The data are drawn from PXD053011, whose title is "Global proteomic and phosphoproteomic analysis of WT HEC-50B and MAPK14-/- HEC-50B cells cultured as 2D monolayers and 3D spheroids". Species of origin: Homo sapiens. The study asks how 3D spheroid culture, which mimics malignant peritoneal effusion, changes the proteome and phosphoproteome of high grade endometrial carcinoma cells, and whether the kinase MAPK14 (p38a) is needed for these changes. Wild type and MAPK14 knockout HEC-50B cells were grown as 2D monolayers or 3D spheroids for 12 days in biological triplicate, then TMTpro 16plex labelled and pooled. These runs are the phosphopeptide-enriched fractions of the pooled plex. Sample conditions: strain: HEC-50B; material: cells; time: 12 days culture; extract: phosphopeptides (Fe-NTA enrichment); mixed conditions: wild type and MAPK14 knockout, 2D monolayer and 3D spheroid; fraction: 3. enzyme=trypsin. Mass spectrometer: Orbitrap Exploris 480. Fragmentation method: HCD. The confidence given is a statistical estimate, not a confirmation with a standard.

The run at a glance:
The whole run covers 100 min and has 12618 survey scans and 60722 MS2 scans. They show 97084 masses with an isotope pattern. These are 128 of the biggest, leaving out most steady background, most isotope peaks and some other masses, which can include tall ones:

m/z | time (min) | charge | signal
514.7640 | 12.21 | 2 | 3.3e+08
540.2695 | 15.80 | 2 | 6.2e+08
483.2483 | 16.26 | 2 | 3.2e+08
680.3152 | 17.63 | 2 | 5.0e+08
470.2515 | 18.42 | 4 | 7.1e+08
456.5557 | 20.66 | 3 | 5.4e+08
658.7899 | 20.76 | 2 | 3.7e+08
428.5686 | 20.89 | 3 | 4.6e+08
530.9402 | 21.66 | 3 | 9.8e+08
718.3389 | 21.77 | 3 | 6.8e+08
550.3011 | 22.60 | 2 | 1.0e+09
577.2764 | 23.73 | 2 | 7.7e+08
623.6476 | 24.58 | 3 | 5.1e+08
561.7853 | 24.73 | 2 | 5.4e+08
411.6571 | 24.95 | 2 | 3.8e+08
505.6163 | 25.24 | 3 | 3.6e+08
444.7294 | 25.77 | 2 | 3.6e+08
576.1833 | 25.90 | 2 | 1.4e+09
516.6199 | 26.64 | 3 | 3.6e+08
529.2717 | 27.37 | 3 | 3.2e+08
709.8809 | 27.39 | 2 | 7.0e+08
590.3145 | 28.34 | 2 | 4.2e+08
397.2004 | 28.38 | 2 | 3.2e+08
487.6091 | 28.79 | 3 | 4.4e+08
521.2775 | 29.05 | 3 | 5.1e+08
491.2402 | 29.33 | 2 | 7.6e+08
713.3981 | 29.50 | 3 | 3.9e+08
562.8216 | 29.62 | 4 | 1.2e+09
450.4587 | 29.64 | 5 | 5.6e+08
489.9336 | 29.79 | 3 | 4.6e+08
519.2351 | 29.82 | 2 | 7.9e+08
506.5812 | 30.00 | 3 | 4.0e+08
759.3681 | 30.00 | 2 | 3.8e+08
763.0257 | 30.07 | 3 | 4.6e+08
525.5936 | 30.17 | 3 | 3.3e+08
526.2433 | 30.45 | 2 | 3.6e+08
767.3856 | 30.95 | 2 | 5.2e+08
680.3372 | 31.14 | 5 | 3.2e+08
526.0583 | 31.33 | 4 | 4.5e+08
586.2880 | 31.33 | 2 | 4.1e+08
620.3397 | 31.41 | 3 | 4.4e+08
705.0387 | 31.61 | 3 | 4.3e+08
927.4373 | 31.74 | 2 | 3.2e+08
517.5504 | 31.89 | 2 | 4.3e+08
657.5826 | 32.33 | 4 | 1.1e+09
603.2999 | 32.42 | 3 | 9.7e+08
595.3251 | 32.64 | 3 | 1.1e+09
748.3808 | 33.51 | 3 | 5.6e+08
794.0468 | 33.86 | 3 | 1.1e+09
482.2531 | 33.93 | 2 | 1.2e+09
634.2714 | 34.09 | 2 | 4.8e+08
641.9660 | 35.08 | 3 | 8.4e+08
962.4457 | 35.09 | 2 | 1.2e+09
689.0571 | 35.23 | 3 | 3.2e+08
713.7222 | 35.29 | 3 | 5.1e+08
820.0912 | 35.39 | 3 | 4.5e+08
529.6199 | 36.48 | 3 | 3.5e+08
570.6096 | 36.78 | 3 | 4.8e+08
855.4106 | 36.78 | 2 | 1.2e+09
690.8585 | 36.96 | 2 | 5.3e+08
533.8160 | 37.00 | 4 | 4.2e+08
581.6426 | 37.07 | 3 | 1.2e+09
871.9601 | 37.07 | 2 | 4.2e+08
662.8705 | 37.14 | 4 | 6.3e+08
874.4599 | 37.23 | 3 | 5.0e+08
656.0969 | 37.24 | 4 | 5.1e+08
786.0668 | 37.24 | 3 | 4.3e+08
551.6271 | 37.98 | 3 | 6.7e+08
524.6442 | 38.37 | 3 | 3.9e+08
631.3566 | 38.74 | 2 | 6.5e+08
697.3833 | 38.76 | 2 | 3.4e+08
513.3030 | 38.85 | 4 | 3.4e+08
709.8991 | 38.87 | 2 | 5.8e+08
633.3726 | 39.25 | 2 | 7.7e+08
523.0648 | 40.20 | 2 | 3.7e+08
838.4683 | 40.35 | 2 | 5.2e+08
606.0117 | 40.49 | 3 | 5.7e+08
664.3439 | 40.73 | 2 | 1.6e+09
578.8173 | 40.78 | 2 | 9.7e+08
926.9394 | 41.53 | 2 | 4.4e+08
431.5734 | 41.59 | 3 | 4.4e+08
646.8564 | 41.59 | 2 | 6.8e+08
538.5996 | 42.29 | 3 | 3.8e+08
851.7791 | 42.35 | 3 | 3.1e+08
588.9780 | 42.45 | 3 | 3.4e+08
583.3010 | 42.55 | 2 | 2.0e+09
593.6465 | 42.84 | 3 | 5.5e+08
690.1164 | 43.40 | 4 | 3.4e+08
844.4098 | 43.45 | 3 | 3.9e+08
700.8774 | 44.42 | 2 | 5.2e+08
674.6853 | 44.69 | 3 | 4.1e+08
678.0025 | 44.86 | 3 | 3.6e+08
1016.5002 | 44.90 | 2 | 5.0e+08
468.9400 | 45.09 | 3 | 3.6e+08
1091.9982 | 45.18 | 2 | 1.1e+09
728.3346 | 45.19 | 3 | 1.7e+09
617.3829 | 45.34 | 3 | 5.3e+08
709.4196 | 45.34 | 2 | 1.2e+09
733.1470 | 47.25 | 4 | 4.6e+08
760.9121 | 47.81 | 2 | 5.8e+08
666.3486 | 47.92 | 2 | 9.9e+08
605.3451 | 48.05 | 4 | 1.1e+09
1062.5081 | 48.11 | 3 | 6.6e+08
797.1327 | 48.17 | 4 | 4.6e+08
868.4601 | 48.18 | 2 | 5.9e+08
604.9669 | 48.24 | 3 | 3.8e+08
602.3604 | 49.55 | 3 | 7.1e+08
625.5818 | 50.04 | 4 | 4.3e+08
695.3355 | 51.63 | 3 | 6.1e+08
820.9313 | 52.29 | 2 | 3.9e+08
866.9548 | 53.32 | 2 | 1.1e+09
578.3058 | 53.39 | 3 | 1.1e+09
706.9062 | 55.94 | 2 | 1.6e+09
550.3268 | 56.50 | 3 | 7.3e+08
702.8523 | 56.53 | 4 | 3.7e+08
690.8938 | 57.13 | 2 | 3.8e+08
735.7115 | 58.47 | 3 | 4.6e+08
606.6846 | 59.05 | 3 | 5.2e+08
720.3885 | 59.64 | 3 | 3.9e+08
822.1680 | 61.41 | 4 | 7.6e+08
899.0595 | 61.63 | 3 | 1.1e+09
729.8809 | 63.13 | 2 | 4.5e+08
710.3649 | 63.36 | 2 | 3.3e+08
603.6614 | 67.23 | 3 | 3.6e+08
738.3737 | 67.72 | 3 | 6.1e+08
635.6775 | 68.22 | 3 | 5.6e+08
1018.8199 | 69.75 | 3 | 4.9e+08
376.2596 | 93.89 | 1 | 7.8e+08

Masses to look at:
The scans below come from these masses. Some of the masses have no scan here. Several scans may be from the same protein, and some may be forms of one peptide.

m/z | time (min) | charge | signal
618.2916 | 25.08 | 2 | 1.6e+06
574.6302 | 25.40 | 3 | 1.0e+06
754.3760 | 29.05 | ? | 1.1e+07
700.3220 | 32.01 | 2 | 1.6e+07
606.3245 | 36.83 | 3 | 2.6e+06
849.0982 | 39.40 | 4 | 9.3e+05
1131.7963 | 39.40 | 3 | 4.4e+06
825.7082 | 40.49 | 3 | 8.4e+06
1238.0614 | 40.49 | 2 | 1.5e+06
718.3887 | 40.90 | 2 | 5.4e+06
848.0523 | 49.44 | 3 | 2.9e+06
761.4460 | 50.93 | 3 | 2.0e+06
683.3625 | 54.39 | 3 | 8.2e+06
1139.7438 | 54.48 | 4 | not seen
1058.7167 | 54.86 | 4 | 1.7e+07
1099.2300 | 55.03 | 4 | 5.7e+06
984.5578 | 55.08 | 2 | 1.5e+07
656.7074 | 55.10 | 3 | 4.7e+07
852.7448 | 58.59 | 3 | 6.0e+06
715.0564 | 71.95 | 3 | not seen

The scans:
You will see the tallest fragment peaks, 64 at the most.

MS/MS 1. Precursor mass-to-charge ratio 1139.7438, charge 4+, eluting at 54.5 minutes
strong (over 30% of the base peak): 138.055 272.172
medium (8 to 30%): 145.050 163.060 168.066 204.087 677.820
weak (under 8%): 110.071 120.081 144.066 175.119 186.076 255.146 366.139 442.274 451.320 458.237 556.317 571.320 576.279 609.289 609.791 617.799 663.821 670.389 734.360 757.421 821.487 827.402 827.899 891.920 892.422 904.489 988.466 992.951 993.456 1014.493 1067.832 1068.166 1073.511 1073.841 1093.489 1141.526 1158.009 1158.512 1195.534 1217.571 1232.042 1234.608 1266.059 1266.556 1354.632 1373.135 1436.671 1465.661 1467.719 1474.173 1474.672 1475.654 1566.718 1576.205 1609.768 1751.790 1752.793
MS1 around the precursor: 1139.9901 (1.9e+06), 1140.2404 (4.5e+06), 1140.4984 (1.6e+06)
Sequences that fit: no reliable match

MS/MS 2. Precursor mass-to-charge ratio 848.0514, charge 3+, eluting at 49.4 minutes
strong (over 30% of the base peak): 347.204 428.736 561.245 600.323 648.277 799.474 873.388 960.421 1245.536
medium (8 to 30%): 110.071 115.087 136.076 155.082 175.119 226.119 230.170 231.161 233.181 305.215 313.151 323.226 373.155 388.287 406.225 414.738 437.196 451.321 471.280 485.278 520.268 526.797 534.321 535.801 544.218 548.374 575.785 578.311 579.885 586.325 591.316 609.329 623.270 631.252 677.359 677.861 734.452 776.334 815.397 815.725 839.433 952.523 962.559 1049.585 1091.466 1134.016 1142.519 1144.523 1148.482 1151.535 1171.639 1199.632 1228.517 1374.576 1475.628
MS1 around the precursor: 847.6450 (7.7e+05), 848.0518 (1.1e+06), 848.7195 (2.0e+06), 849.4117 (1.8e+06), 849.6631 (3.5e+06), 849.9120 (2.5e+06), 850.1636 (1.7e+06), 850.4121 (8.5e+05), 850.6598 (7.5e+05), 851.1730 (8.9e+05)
Sequences that fit: {"[+304.2071]-RYS[+79.9663]YLTEPGMSPQSPC[+57.0215]ER": "99%"}
Source protein: a variant or close relative of Ankyrin-3 (ANK3, Q12955)
Annotation: 136.076 -> Imm-Y; 155.082 -> PG internal; 175.119 -> y1; 226.119 -> PQ internal; 231.161 -> b1^2; 305.215 -> intact tag; 313.151 -> SPQ internal; 347.204 -> b3-H3PO4^2; 373.155 -> PGMS internal; 428.736 -> b4-H3PO4^2; 437.196 -> y7^2; 485.278 -> b5-H3PO4^2; 535.801 -> b6-H3PO4^2; 544.218 -> y4-NH3; 561.245 -> y4; 575.785 -> b6-H2O^2; 600.323 -> b7-H3PO4^2; 623.270 -> y11^2; 631.252 -> y5-NH3; 648.277 -> y5; 677.359 -> b9-H3PO4^2; 677.861 -> b9-H3PO4^2 13C; 776.334 -> y6; 815.397 -> precursor-H3PO4^3; 815.725 -> precursor-H3PO4^3 13C; 873.388 -> y7; 960.421 -> y8; 1091.466 -> y9; 1148.482 -> y10; 1151.535 -> b6-NH3; 1199.632 -> b7-H3PO4; 1228.517 -> y11-NH3; 1245.536 -> y11; 1374.576 -> y12; 1475.628 -> y13

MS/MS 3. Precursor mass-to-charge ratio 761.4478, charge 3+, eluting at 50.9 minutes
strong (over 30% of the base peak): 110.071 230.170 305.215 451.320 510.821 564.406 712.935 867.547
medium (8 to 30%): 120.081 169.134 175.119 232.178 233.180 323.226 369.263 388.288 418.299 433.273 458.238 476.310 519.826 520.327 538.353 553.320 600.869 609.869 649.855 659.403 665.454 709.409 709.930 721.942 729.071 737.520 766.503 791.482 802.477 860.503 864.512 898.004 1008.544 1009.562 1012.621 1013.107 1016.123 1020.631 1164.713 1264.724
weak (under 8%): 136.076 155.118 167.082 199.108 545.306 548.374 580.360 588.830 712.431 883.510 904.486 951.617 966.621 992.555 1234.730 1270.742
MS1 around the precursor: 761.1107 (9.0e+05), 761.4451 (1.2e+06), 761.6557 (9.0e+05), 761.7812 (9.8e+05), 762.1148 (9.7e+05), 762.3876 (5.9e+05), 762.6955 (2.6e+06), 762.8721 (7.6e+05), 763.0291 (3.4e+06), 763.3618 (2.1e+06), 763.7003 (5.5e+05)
Sequences that fit: {"[+304.2071]-K[+304.2071]VDS[+79.9663]PTVTTTLK[+304.2071]": "98%"}
Source protein: Isoform J of Kinesin light chain 1 (KLC1, Q07866-4) (or a close relative)
Annotation: 305.215 -> intact tag; 369.263 -> b1^2; 451.320 -> y1; 476.310 -> b3^2; 510.821 -> b4-H3PO4^2; 564.406 -> y2; 609.869 -> b6-H3PO4^2; 649.855 -> b6-H2O^2; 659.403 -> b7-H3PO4^2; 665.454 -> y3; 709.930 -> b8-H3PO4^2; 737.520 -> b1; 766.503 -> y4; 867.547 -> y5; 951.617 -> b3; 966.621 -> y6; 1020.631 -> b4-H3PO4; 1164.713 -> y8

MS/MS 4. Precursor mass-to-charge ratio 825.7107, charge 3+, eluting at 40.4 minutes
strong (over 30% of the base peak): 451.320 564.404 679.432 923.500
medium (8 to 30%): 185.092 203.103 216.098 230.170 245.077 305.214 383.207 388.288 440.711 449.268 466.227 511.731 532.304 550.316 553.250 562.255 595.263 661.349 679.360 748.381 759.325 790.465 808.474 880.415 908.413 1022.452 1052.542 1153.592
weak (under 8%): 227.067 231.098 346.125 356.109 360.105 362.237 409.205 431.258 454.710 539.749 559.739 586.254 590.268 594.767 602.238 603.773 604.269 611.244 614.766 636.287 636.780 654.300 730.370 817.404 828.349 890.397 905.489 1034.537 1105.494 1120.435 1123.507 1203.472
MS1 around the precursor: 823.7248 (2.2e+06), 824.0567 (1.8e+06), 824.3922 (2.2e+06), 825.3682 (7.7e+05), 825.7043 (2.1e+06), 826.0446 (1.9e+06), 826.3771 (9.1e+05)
Sequences that fit: {"[+304.2071]-GSTES[+79.9663]C[+57.0215]NTTTEDEDLK[+304.2071]": "90%", "[+304.2071]-GST[+79.9663]ESC[+57.0215]NTTTEDEDLK[+304.2071]": "5%"}
Source protein: Calcium/calmodulin-dependent protein kinase type II subunit gamma (CAMK2G, Q13555)
Annotation under the best match: 185.092 -> TT-H2O internal; 203.103 -> TT internal; 216.098 -> NT internal; 227.067 -> ED-H2O internal; 231.098 -> TE internal; 245.077 -> ED internal; 305.214 -> intact tag; 346.125 -> TED internal; 360.105 -> DED internal; 362.237 -> b1; 431.258 -> b2-H2O; 449.268 -> b2; 451.320 -> y1; 532.304 -> b3-H2O; 550.316 -> b3; 564.404 -> y2; 661.349 -> b4-H2O; 679.360 -> b4; 679.432 -> y3; 748.381 -> b5-H3PO4; 790.465 -> y4-H2O; 808.474 -> y4; 828.349 -> b5-H2O; 905.489 -> y5-H2O; 908.413 -> b6-H3PO4; 923.500 -> y5; 1022.452 -> b7-H3PO4; 1034.537 -> y6-H2O; 1052.542 -> y6; 1120.435 -> b7; 1123.507 -> b8-H3PO4; 1153.592 -> y7; 1203.472 -> b8-H2O

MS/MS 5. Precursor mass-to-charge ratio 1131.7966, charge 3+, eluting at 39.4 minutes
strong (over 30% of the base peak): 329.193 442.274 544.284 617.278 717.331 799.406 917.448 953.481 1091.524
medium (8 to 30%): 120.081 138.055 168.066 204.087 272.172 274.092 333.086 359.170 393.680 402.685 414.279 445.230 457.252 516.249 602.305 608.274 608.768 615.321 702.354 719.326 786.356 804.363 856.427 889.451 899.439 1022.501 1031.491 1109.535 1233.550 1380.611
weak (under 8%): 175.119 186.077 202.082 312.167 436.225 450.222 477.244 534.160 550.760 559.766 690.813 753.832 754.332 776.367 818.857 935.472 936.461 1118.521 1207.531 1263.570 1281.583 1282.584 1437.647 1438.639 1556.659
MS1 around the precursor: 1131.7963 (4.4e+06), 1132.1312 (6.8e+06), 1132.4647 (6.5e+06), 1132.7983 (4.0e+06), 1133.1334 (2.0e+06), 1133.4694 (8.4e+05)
Sequences that fit: {"[+304.2071]-HC[+57.0215]DSINSDFGSESGGC[+57.0215]GDSS[+79.9663]PGPSASQGPR": "95%"}
Source protein: Serine/threonine-protein kinase Nek9 (NEK9, Q8TD19)
Annotation: 120.081 -> Imm-F; 175.119 -> y1; 202.082 -> NS internal; 272.172 -> y2; 312.167 -> y3-NH3; 329.193 -> y3; 333.086 -> C[+57.0215]GD internal; 359.170 -> b3^2; 393.680 -> b4-H2O^2; 402.685 -> b4^2; 414.279 -> a1; 442.274 -> b1; 450.222 -> b5-H2O^2; 457.252 -> y4; 477.244 -> y10^2; 516.249 -> b6^2; 544.284 -> y5; 550.760 -> b7-H2O^2; 559.766 -> b7^2; 602.305 -> b2; 608.274 -> b8-H2O^2; 608.768 -> b8-NH3^2; 615.321 -> y6; 617.278 -> b8^2; 690.813 -> b9^2; 702.354 -> y7; 717.331 -> b3; 719.326 -> b10^2; 753.832 -> b11-H2O^2; 754.332 -> b11-NH3^2; 776.367 -> a4; 786.356 -> b4-H2O; 799.406 -> y8; 804.363 -> b4; 856.427 -> y9; 889.451 -> a5; 899.439 -> b5-H2O; 917.448 -> b5; 935.472 -> y10-H2O; 936.461 -> y10-NH3; 953.481 -> y10; 1022.501 -> y11-H3PO4; 1031.491 -> b6; 1109.535 -> y12-H3PO4; 1118.521 -> b7; 1233.550 -> b8; 1281.583 -> y14-H3PO4; 1282.584 -> y14-H3PO4 13C; 1380.611 -> b9; 1437.647 -> b10; 1438.639 -> b10 13C

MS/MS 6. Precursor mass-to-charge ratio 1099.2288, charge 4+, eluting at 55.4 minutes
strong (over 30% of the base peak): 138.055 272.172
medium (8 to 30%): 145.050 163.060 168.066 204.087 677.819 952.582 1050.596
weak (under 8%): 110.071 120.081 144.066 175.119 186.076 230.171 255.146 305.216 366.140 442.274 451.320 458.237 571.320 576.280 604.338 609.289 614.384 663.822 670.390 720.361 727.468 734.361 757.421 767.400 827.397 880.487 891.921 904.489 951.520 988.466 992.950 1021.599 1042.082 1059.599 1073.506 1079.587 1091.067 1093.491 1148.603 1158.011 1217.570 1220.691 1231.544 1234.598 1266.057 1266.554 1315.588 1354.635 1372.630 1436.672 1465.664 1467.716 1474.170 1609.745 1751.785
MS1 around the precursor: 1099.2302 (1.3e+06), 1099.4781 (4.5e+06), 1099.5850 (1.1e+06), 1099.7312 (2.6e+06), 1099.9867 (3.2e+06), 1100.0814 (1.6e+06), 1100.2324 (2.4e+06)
Sequences that fit: unknown

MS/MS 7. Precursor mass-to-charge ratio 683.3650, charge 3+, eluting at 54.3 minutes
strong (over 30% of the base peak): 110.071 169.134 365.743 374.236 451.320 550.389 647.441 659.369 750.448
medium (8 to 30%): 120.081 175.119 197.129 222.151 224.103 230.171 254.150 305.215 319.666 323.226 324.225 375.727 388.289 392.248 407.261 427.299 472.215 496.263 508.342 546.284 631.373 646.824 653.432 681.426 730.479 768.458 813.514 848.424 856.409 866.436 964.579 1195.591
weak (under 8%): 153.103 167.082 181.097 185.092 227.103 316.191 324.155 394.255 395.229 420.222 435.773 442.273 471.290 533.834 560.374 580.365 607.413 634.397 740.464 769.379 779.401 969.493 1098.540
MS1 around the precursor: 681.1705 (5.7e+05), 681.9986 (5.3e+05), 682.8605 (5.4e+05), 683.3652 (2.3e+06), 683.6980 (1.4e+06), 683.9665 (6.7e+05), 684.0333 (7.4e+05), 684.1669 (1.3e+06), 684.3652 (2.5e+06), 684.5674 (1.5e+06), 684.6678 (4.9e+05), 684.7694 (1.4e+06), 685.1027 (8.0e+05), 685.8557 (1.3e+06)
Sequences that fit: {"[+304.2071]-S[+79.9663]PPLSPVGTT[+79.9663]PVK[+304.2071]": "98%"}
Source protein: Ashwin (C2orf49, Q9BVC5)
Annotation: 254.150 -> PVG internal; 305.215 -> intact tag; 324.225 -> y3^2; 365.743 -> y4-H3PO4^2; 395.229 -> PPLS internal; 451.320 -> y1; 471.290 -> b2-H3PO4; 472.215 -> b1; 550.389 -> y2; 647.441 -> y3; 681.426 -> b4-H3PO4; 730.479 -> y4-H3PO4; 768.458 -> b5-H3PO4; 779.401 -> b4; 848.424 -> b5-H2O; 866.436 -> b5; 964.579 -> b7-H3PO4; 969.493 -> y6-NH3

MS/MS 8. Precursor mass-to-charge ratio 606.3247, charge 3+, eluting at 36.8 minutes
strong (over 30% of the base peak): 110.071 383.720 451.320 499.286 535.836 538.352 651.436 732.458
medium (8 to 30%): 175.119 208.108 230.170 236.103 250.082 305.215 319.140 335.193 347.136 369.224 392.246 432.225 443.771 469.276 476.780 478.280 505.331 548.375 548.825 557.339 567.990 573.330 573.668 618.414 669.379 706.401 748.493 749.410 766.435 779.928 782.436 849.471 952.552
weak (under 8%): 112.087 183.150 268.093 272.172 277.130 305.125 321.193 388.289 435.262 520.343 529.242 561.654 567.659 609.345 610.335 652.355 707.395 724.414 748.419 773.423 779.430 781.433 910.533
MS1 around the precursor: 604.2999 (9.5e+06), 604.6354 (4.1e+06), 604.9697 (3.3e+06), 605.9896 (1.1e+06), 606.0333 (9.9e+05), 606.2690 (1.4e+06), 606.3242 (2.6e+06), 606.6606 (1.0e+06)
Sequences that fit: {"[+304.2071]-SLLNHT[+79.9663]PPSGRPR selected as M+1": "99%"}
Source protein: Serine/threonine-protein kinase tousled-like 1 (TLK1, Q9UKI8)
Annotation: 110.071 -> Imm-H; 112.087 -> Imm-R-NH3; 175.119 -> y1; 272.172 -> y2; 305.215 -> intact tag; 335.193 -> y6^2; 383.720 -> y7^2; 392.246 -> b1; 435.262 -> b5^2; 476.780 -> b6-H3PO4^2; 478.280 -> LLNH internal; 505.331 -> b2; 573.330 -> precursor-H3PO4^3; 573.668 -> precursor-H3PO4^3 13C; 618.414 -> b3; 652.355 -> y6-NH3; 669.379 -> y6; 732.458 -> b4; 748.419 -> y7-H2O; 749.410 -> y7-NH3; 766.435 -> y7; 849.471 -> y8-H3PO4; 952.552 -> b6-H3PO4

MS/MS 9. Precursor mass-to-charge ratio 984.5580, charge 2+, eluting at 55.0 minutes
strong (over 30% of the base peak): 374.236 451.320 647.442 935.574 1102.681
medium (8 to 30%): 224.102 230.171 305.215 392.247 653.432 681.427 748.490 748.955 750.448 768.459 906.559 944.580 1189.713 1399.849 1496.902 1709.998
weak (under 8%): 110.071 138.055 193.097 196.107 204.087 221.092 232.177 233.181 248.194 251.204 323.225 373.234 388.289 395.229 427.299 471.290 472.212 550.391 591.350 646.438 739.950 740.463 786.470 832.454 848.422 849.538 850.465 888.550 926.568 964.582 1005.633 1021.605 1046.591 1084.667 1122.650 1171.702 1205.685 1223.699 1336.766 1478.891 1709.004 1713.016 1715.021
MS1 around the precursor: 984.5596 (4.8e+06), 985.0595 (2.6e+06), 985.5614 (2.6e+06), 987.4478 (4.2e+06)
Against scan 7, this peptide measures about 79.97 Da lighter. Recurring here: scan 7's b1, y1, y2 and y3.
Sequences that fit: {"[+304.2071]-S[+79.9663]PPLSPVGTTPVK[+304.2071]": "99%"}
Source protein: Ashwin (C2orf49, Q9BVC5)
Annotation: 305.215 -> intact tag; 395.229 -> PPLS internal; 451.320 -> y1; 471.290 -> b2-H3PO4; 472.212 -> b1; 550.391 -> y2; 591.350 -> PPLSPV internal; 647.442 -> y3; 681.427 -> b4-H3PO4; 739.950 -> y12-H2O^2; 748.490 -> y4; 748.955 -> y12^2; 768.459 -> b5-H3PO4; 848.422 -> b5-H2O; 849.538 -> y5; 888.550 -> y6-H2O; 906.559 -> y6; 935.574 -> precursor-H3PO4^2; 964.582 -> b7-H3PO4; 1005.633 -> y7; 1021.605 -> b8-H3PO4; 1084.667 -> y8-H2O; 1102.681 -> y8; 1122.650 -> b9-H3PO4; 1171.702 -> y9-H2O; 1189.713 -> y9; 1223.699 -> b10-H3PO4; 1399.849 -> y11; 1478.891 -> y12-H2O; 1496.902 -> y12

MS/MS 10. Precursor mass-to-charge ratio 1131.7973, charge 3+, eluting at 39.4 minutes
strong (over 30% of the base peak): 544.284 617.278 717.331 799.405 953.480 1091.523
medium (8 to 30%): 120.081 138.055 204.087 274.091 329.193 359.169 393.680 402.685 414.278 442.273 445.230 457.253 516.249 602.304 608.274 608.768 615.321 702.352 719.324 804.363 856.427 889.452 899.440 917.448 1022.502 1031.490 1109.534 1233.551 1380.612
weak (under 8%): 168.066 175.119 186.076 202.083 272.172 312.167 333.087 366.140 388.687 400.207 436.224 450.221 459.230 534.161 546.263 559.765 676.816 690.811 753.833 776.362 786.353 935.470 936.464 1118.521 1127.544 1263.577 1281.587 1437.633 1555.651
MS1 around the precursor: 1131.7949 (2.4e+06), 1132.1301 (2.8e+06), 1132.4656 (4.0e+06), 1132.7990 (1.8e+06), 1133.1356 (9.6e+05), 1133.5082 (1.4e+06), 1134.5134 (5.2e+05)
Same precursor as scan 5 and at about the same time. Shared peaks include scan 5's y3, y4, y5, y6, y7, y8, y9 and y10.
Sequences that fit: {"[+304.2071]-HC[+57.0215]DSINSDFGSESGGC[+57.0215]GDSS[+79.9663]PGPSASQGPR": "95%"}
Source protein: Serine/threonine-protein kinase Nek9 (NEK9, Q8TD19)
Annotation: 120.081 -> Imm-F; 175.119 -> y1; 202.083 -> NS internal; 272.172 -> y2; 312.167 -> y3-NH3; 329.193 -> y3; 333.087 -> C[+57.0215]GD internal; 359.169 -> b3^2; 393.680 -> b4-H2O^2; 400.207 -> y8^2; 402.685 -> b4^2; 414.278 -> a1; 442.273 -> b1; 450.221 -> b5-H2O^2; 457.253 -> y4; 459.230 -> b5^2; 516.249 -> b6^2; 544.284 -> y5; 559.765 -> b7^2; 602.304 -> b2; 608.274 -> b8-H2O^2; 608.768 -> b8-NH3^2; 615.321 -> y6; 617.278 -> b8^2; 690.811 -> b9^2; 702.352 -> y7; 717.331 -> b3; 719.324 -> b10^2; 753.833 -> b11-H2O^2; 786.353 -> b4-H2O; 799.405 -> y8; 804.363 -> b4; 856.427 -> y9; 889.452 -> a5; 899.440 -> b5-H2O; 917.448 -> b5; 935.470 -> y10-H2O; 953.480 -> y10; 1022.502 -> y11-H3PO4; 1031.490 -> b6; 1109.534 -> y12-H3PO4; 1118.521 -> b7; 1233.551 -> b8; 1281.587 -> y14-H3PO4; 1380.612 -> b9; 1437.633 -> b10; 1555.651 -> y17-H3PO4

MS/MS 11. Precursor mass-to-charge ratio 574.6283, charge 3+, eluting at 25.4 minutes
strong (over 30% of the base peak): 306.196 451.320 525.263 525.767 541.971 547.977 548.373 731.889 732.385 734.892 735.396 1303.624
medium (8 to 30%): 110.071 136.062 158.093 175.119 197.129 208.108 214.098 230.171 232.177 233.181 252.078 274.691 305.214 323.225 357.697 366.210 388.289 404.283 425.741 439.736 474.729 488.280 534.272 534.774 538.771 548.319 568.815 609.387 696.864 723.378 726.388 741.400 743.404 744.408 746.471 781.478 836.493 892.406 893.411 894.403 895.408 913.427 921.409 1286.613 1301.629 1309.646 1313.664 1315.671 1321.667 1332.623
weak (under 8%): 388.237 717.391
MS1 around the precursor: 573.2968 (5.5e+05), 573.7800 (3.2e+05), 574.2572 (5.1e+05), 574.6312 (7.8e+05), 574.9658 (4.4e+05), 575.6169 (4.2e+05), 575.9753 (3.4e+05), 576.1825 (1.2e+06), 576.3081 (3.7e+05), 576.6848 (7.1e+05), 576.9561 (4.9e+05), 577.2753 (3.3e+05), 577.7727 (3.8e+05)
Sequences that fit: {"[+304.2071]-GGS[+79.9663]SRESEPK[+304.2071]": "65%"}
Source protein: Isoform J of Kinesin light chain 1 (KLC1, Q07866-4) (or a close relative), if the peptide is right
Annotation: 274.691 -> y2^2; 305.214 -> intact tag; 366.210 -> b5-H3PO4^2; 451.320 -> y1; 488.280 -> b3-H3PO4; 538.771 -> b8-H3PO4^2; 541.971 -> precursor-H3PO4^3; 548.373 -> y2; 568.815 -> y7^2; 1303.624 -> y8

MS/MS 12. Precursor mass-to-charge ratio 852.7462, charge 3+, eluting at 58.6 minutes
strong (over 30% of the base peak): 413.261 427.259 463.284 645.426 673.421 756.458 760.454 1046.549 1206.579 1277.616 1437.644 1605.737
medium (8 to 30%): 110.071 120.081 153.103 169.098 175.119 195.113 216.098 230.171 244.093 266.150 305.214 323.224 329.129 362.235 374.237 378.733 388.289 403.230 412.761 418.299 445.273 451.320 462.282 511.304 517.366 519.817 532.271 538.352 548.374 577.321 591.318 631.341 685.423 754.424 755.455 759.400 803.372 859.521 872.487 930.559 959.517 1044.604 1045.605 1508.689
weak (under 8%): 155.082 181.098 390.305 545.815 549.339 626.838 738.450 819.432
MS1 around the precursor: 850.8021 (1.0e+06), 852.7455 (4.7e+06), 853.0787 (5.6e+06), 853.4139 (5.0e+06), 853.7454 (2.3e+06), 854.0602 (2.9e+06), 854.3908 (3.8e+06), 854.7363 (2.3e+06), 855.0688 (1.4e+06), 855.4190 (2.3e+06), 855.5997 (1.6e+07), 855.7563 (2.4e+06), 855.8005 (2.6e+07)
Sequences that fit: {"[+304.2071]-GTPLT[+79.9663]PPAC[+57.0215]AC[+57.0215]SSLQVEVER": "99%"}
Source protein: Serine/threonine-protein kinase Nek9 (NEK9, Q8TD19)
Annotation: 169.098 -> PA internal; 175.119 -> y1; 195.113 -> PP internal; 266.150 -> PPA internal; 305.214 -> intact tag; 329.129 -> PAC[+57.0215] internal; 362.235 -> b1; 403.230 -> y3; 445.273 -> b2-H2O; 463.284 -> b2; 532.271 -> y4; 631.341 -> y5; 645.426 -> a4; 673.421 -> b4; 756.458 -> b5-H3PO4; 759.400 -> y6; 803.372 -> y14^2; 872.487 -> y7; 959.517 -> y8; 1046.549 -> y9; 1206.579 -> y10; 1277.616 -> y11; 1437.644 -> y12; 1508.689 -> y13; 1605.737 -> y14

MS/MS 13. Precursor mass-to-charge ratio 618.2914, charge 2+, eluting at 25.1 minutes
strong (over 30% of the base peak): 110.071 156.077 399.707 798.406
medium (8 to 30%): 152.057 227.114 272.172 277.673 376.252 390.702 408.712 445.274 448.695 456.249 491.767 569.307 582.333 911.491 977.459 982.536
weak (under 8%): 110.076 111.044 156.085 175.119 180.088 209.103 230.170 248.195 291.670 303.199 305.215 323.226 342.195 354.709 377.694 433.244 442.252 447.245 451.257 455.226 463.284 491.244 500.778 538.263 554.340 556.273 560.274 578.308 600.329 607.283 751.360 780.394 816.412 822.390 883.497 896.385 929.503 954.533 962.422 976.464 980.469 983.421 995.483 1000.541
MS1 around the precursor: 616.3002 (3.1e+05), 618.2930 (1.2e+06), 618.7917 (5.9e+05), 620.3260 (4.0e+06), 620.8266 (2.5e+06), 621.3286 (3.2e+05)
Sequences that fit: {"[+304.2071]-AS[+79.9663]HTDLAH": "95%", "[+304.2071]-ASHT[+79.9663]DLAH": "5%"}
Source protein: Isoform J of Kinesin light chain 1 (KLC1, Q07866-4) (or a close relative)
Annotation under the best match: 110.071 -> Imm-H; 156.077 -> y1; 209.103 -> y2-H2O; 227.114 -> y2; 305.215 -> intact tag; 342.195 -> b4-H3PO4^2; 376.252 -> b1; 399.707 -> b5-H3PO4^2; 445.274 -> b2-H3PO4; 448.695 -> b5^2; 455.226 -> y4; 456.249 -> b6-H3PO4^2; 491.767 -> b7-H3PO4^2; 538.263 -> y5-H2O; 556.273 -> y5; 569.307 -> precursor-H3PO4^2; 582.333 -> b3-H3PO4; 798.406 -> b5-H3PO4; 896.385 -> b5; 911.491 -> b6-H3PO4; 982.536 -> b7-H3PO4

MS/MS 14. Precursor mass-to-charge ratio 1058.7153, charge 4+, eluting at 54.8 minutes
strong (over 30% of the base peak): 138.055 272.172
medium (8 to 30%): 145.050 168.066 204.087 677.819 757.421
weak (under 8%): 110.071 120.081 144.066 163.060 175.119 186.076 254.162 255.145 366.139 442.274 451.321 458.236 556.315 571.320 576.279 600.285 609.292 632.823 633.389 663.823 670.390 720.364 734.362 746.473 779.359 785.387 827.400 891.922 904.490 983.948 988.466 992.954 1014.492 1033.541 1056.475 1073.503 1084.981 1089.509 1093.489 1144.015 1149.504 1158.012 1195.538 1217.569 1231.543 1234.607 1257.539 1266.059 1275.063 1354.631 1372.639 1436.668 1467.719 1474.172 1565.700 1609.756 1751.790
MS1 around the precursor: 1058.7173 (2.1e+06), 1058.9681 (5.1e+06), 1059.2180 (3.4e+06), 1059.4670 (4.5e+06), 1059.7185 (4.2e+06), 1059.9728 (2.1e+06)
Sequences that fit: no peptide assigned

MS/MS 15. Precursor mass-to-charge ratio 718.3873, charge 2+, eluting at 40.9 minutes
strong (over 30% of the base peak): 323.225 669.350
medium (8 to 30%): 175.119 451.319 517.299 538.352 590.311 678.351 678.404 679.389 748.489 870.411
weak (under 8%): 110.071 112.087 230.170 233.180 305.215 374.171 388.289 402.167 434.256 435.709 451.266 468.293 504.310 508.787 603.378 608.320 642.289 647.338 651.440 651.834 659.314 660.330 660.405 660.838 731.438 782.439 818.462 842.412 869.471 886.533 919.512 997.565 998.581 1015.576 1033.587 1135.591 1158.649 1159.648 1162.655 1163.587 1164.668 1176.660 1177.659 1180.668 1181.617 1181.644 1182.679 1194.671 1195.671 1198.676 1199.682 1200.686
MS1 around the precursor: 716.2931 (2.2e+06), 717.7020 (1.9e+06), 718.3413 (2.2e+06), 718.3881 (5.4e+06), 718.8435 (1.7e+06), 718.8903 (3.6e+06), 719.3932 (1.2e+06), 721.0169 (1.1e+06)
Sequences that fit: {"[+304.2071]-ESS[+79.9663]LPSK[+304.2071]": "45%", "[+304.2071]-ES[+79.9663]SLPSK[+304.2071]": "35%"}
Source protein: Erlin-1 (ERLIN1, O75477)
Annotation under the best match: 305.215 -> intact tag; 434.256 -> b1; 451.319 -> y1; 538.352 -> y2; 590.311 -> b3-H3PO4; 748.489 -> y4

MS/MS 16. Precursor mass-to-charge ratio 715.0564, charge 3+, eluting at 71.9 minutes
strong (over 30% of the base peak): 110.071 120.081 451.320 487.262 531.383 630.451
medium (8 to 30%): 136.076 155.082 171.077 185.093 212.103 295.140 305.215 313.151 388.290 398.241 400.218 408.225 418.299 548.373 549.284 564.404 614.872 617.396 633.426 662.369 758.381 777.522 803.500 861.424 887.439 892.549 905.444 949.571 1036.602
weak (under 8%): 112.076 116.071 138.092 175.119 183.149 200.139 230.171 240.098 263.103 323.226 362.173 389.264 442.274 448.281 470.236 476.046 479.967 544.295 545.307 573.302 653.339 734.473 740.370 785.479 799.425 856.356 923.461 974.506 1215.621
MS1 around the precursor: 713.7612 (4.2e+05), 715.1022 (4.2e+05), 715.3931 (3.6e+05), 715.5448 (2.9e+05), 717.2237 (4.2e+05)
Sequences that fit: {"[+304.2071]-LIVFDGSSTSTS[+79.9663]IK[+304.2071]": "85%", "[+304.2071]-LIVFDGSSTST[+79.9663]SIK[+304.2071]": "5%"}
Source protein: Ashwin (C2orf49, Q9BVC5)
Annotation under the best match: 120.081 -> Imm-F; 305.215 -> intact tag; 362.173 -> VFD internal; 418.299 -> b1; 451.320 -> y1; 531.383 -> b2; 564.404 -> y2; 630.451 -> b3; 633.426 -> y3-H3PO4; 734.473 -> y4-H3PO4; 777.522 -> b4; 892.549 -> b5; 949.571 -> b6; 1036.602 -> b7

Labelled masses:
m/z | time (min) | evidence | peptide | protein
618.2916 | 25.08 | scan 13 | [+304.2071]-AS[+79.9663]HTDLAH (site uncertain) | KLC1 (or a close relative)
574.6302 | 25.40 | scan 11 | [+304.2071]-GGS[+79.9663]SRESEPK[+304.2071] (uncertain) | KLC1 (or a close relative), if the peptide is right
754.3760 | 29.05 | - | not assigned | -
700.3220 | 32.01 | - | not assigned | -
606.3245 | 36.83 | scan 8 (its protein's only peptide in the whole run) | [+304.2071]-SLLNHT[+79.9663]PPSGRPR selected as M+1 | TLK1 (rests on one peptide)
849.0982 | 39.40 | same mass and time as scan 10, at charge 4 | [+304.2071]-HC[+57.0215]DSINSDFGSESGGC[+57.0215]GDSS[+79.9663]PGPSASQGPR | NEK9
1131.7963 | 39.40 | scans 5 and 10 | [+304.2071]-HC[+57.0215]DSINSDFGSESGGC[+57.0215]GDSS[+79.9663]PGPSASQGPR | NEK9
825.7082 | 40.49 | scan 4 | [+304.2071]-GSTES[+79.9663]C[+57.0215]NTTTEDEDLK[+304.2071] (site uncertain) | CAMK2G
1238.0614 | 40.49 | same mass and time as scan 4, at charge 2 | [+304.2071]-GSTES[+79.9663]C[+57.0215]NTTTEDEDLK[+304.2071] (site uncertain) | CAMK2G
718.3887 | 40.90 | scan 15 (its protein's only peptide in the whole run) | [+304.2071]-ESS[+79.9663]LPSK[+304.2071] (site uncertain) | ERLIN1 (rests on one peptide)
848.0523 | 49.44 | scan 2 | [+304.2071]-RYS[+79.9663]YLTEPGMSPQSPC[+57.0215]ER | a variant or close relative of ANK3
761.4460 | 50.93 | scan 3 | [+304.2071]-K[+304.2071]VDS[+79.9663]PTVTTTLK[+304.2071] | KLC1 (or a close relative)
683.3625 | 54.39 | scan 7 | [+304.2071]-S[+79.9663]PPLSPVGTT[+79.9663]PVK[+304.2071] | C2orf49
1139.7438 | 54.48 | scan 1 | not assigned | -
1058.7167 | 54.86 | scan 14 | not assigned | -
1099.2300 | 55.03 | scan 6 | not assigned | -
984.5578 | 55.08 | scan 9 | [+304.2071]-S[+79.9663]PPLSPVGTTPVK[+304.2071] | C2orf49
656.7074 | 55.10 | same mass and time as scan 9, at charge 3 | [+304.2071]-S[+79.9663]PPLSPVGTTPVK[+304.2071] | C2orf49
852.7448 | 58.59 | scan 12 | [+304.2071]-GTPLT[+79.9663]PPAC[+57.0215]AC[+57.0215]SSLQVEVER | NEK9
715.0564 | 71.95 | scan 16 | [+304.2071]-LIVFDGSSTSTS[+79.9663]IK[+304.2071] (site uncertain) | C2orf49

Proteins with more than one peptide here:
- Scans 3 and 13: 2 peptides of Isoform J of Kinesin light chain 1 (KLC1, Q07866-4). These scans cover residues 457-468 and 630-637 of its 637 residues. Each could also come from a close relative. Scan 11 may belong here too.
- Scans 5, 10 and 12: 2 peptides of Serine/threonine-protein kinase Nek9 (NEK9, Q8TD19). These scans cover residues 10-39 and 882-901 of its 979 residues.
- Scans 7, 9 and 16: 2 peptides of Ashwin (C2orf49, Q9BVC5). These scans cover residues 101-114 and 189-201 of its 232 residues.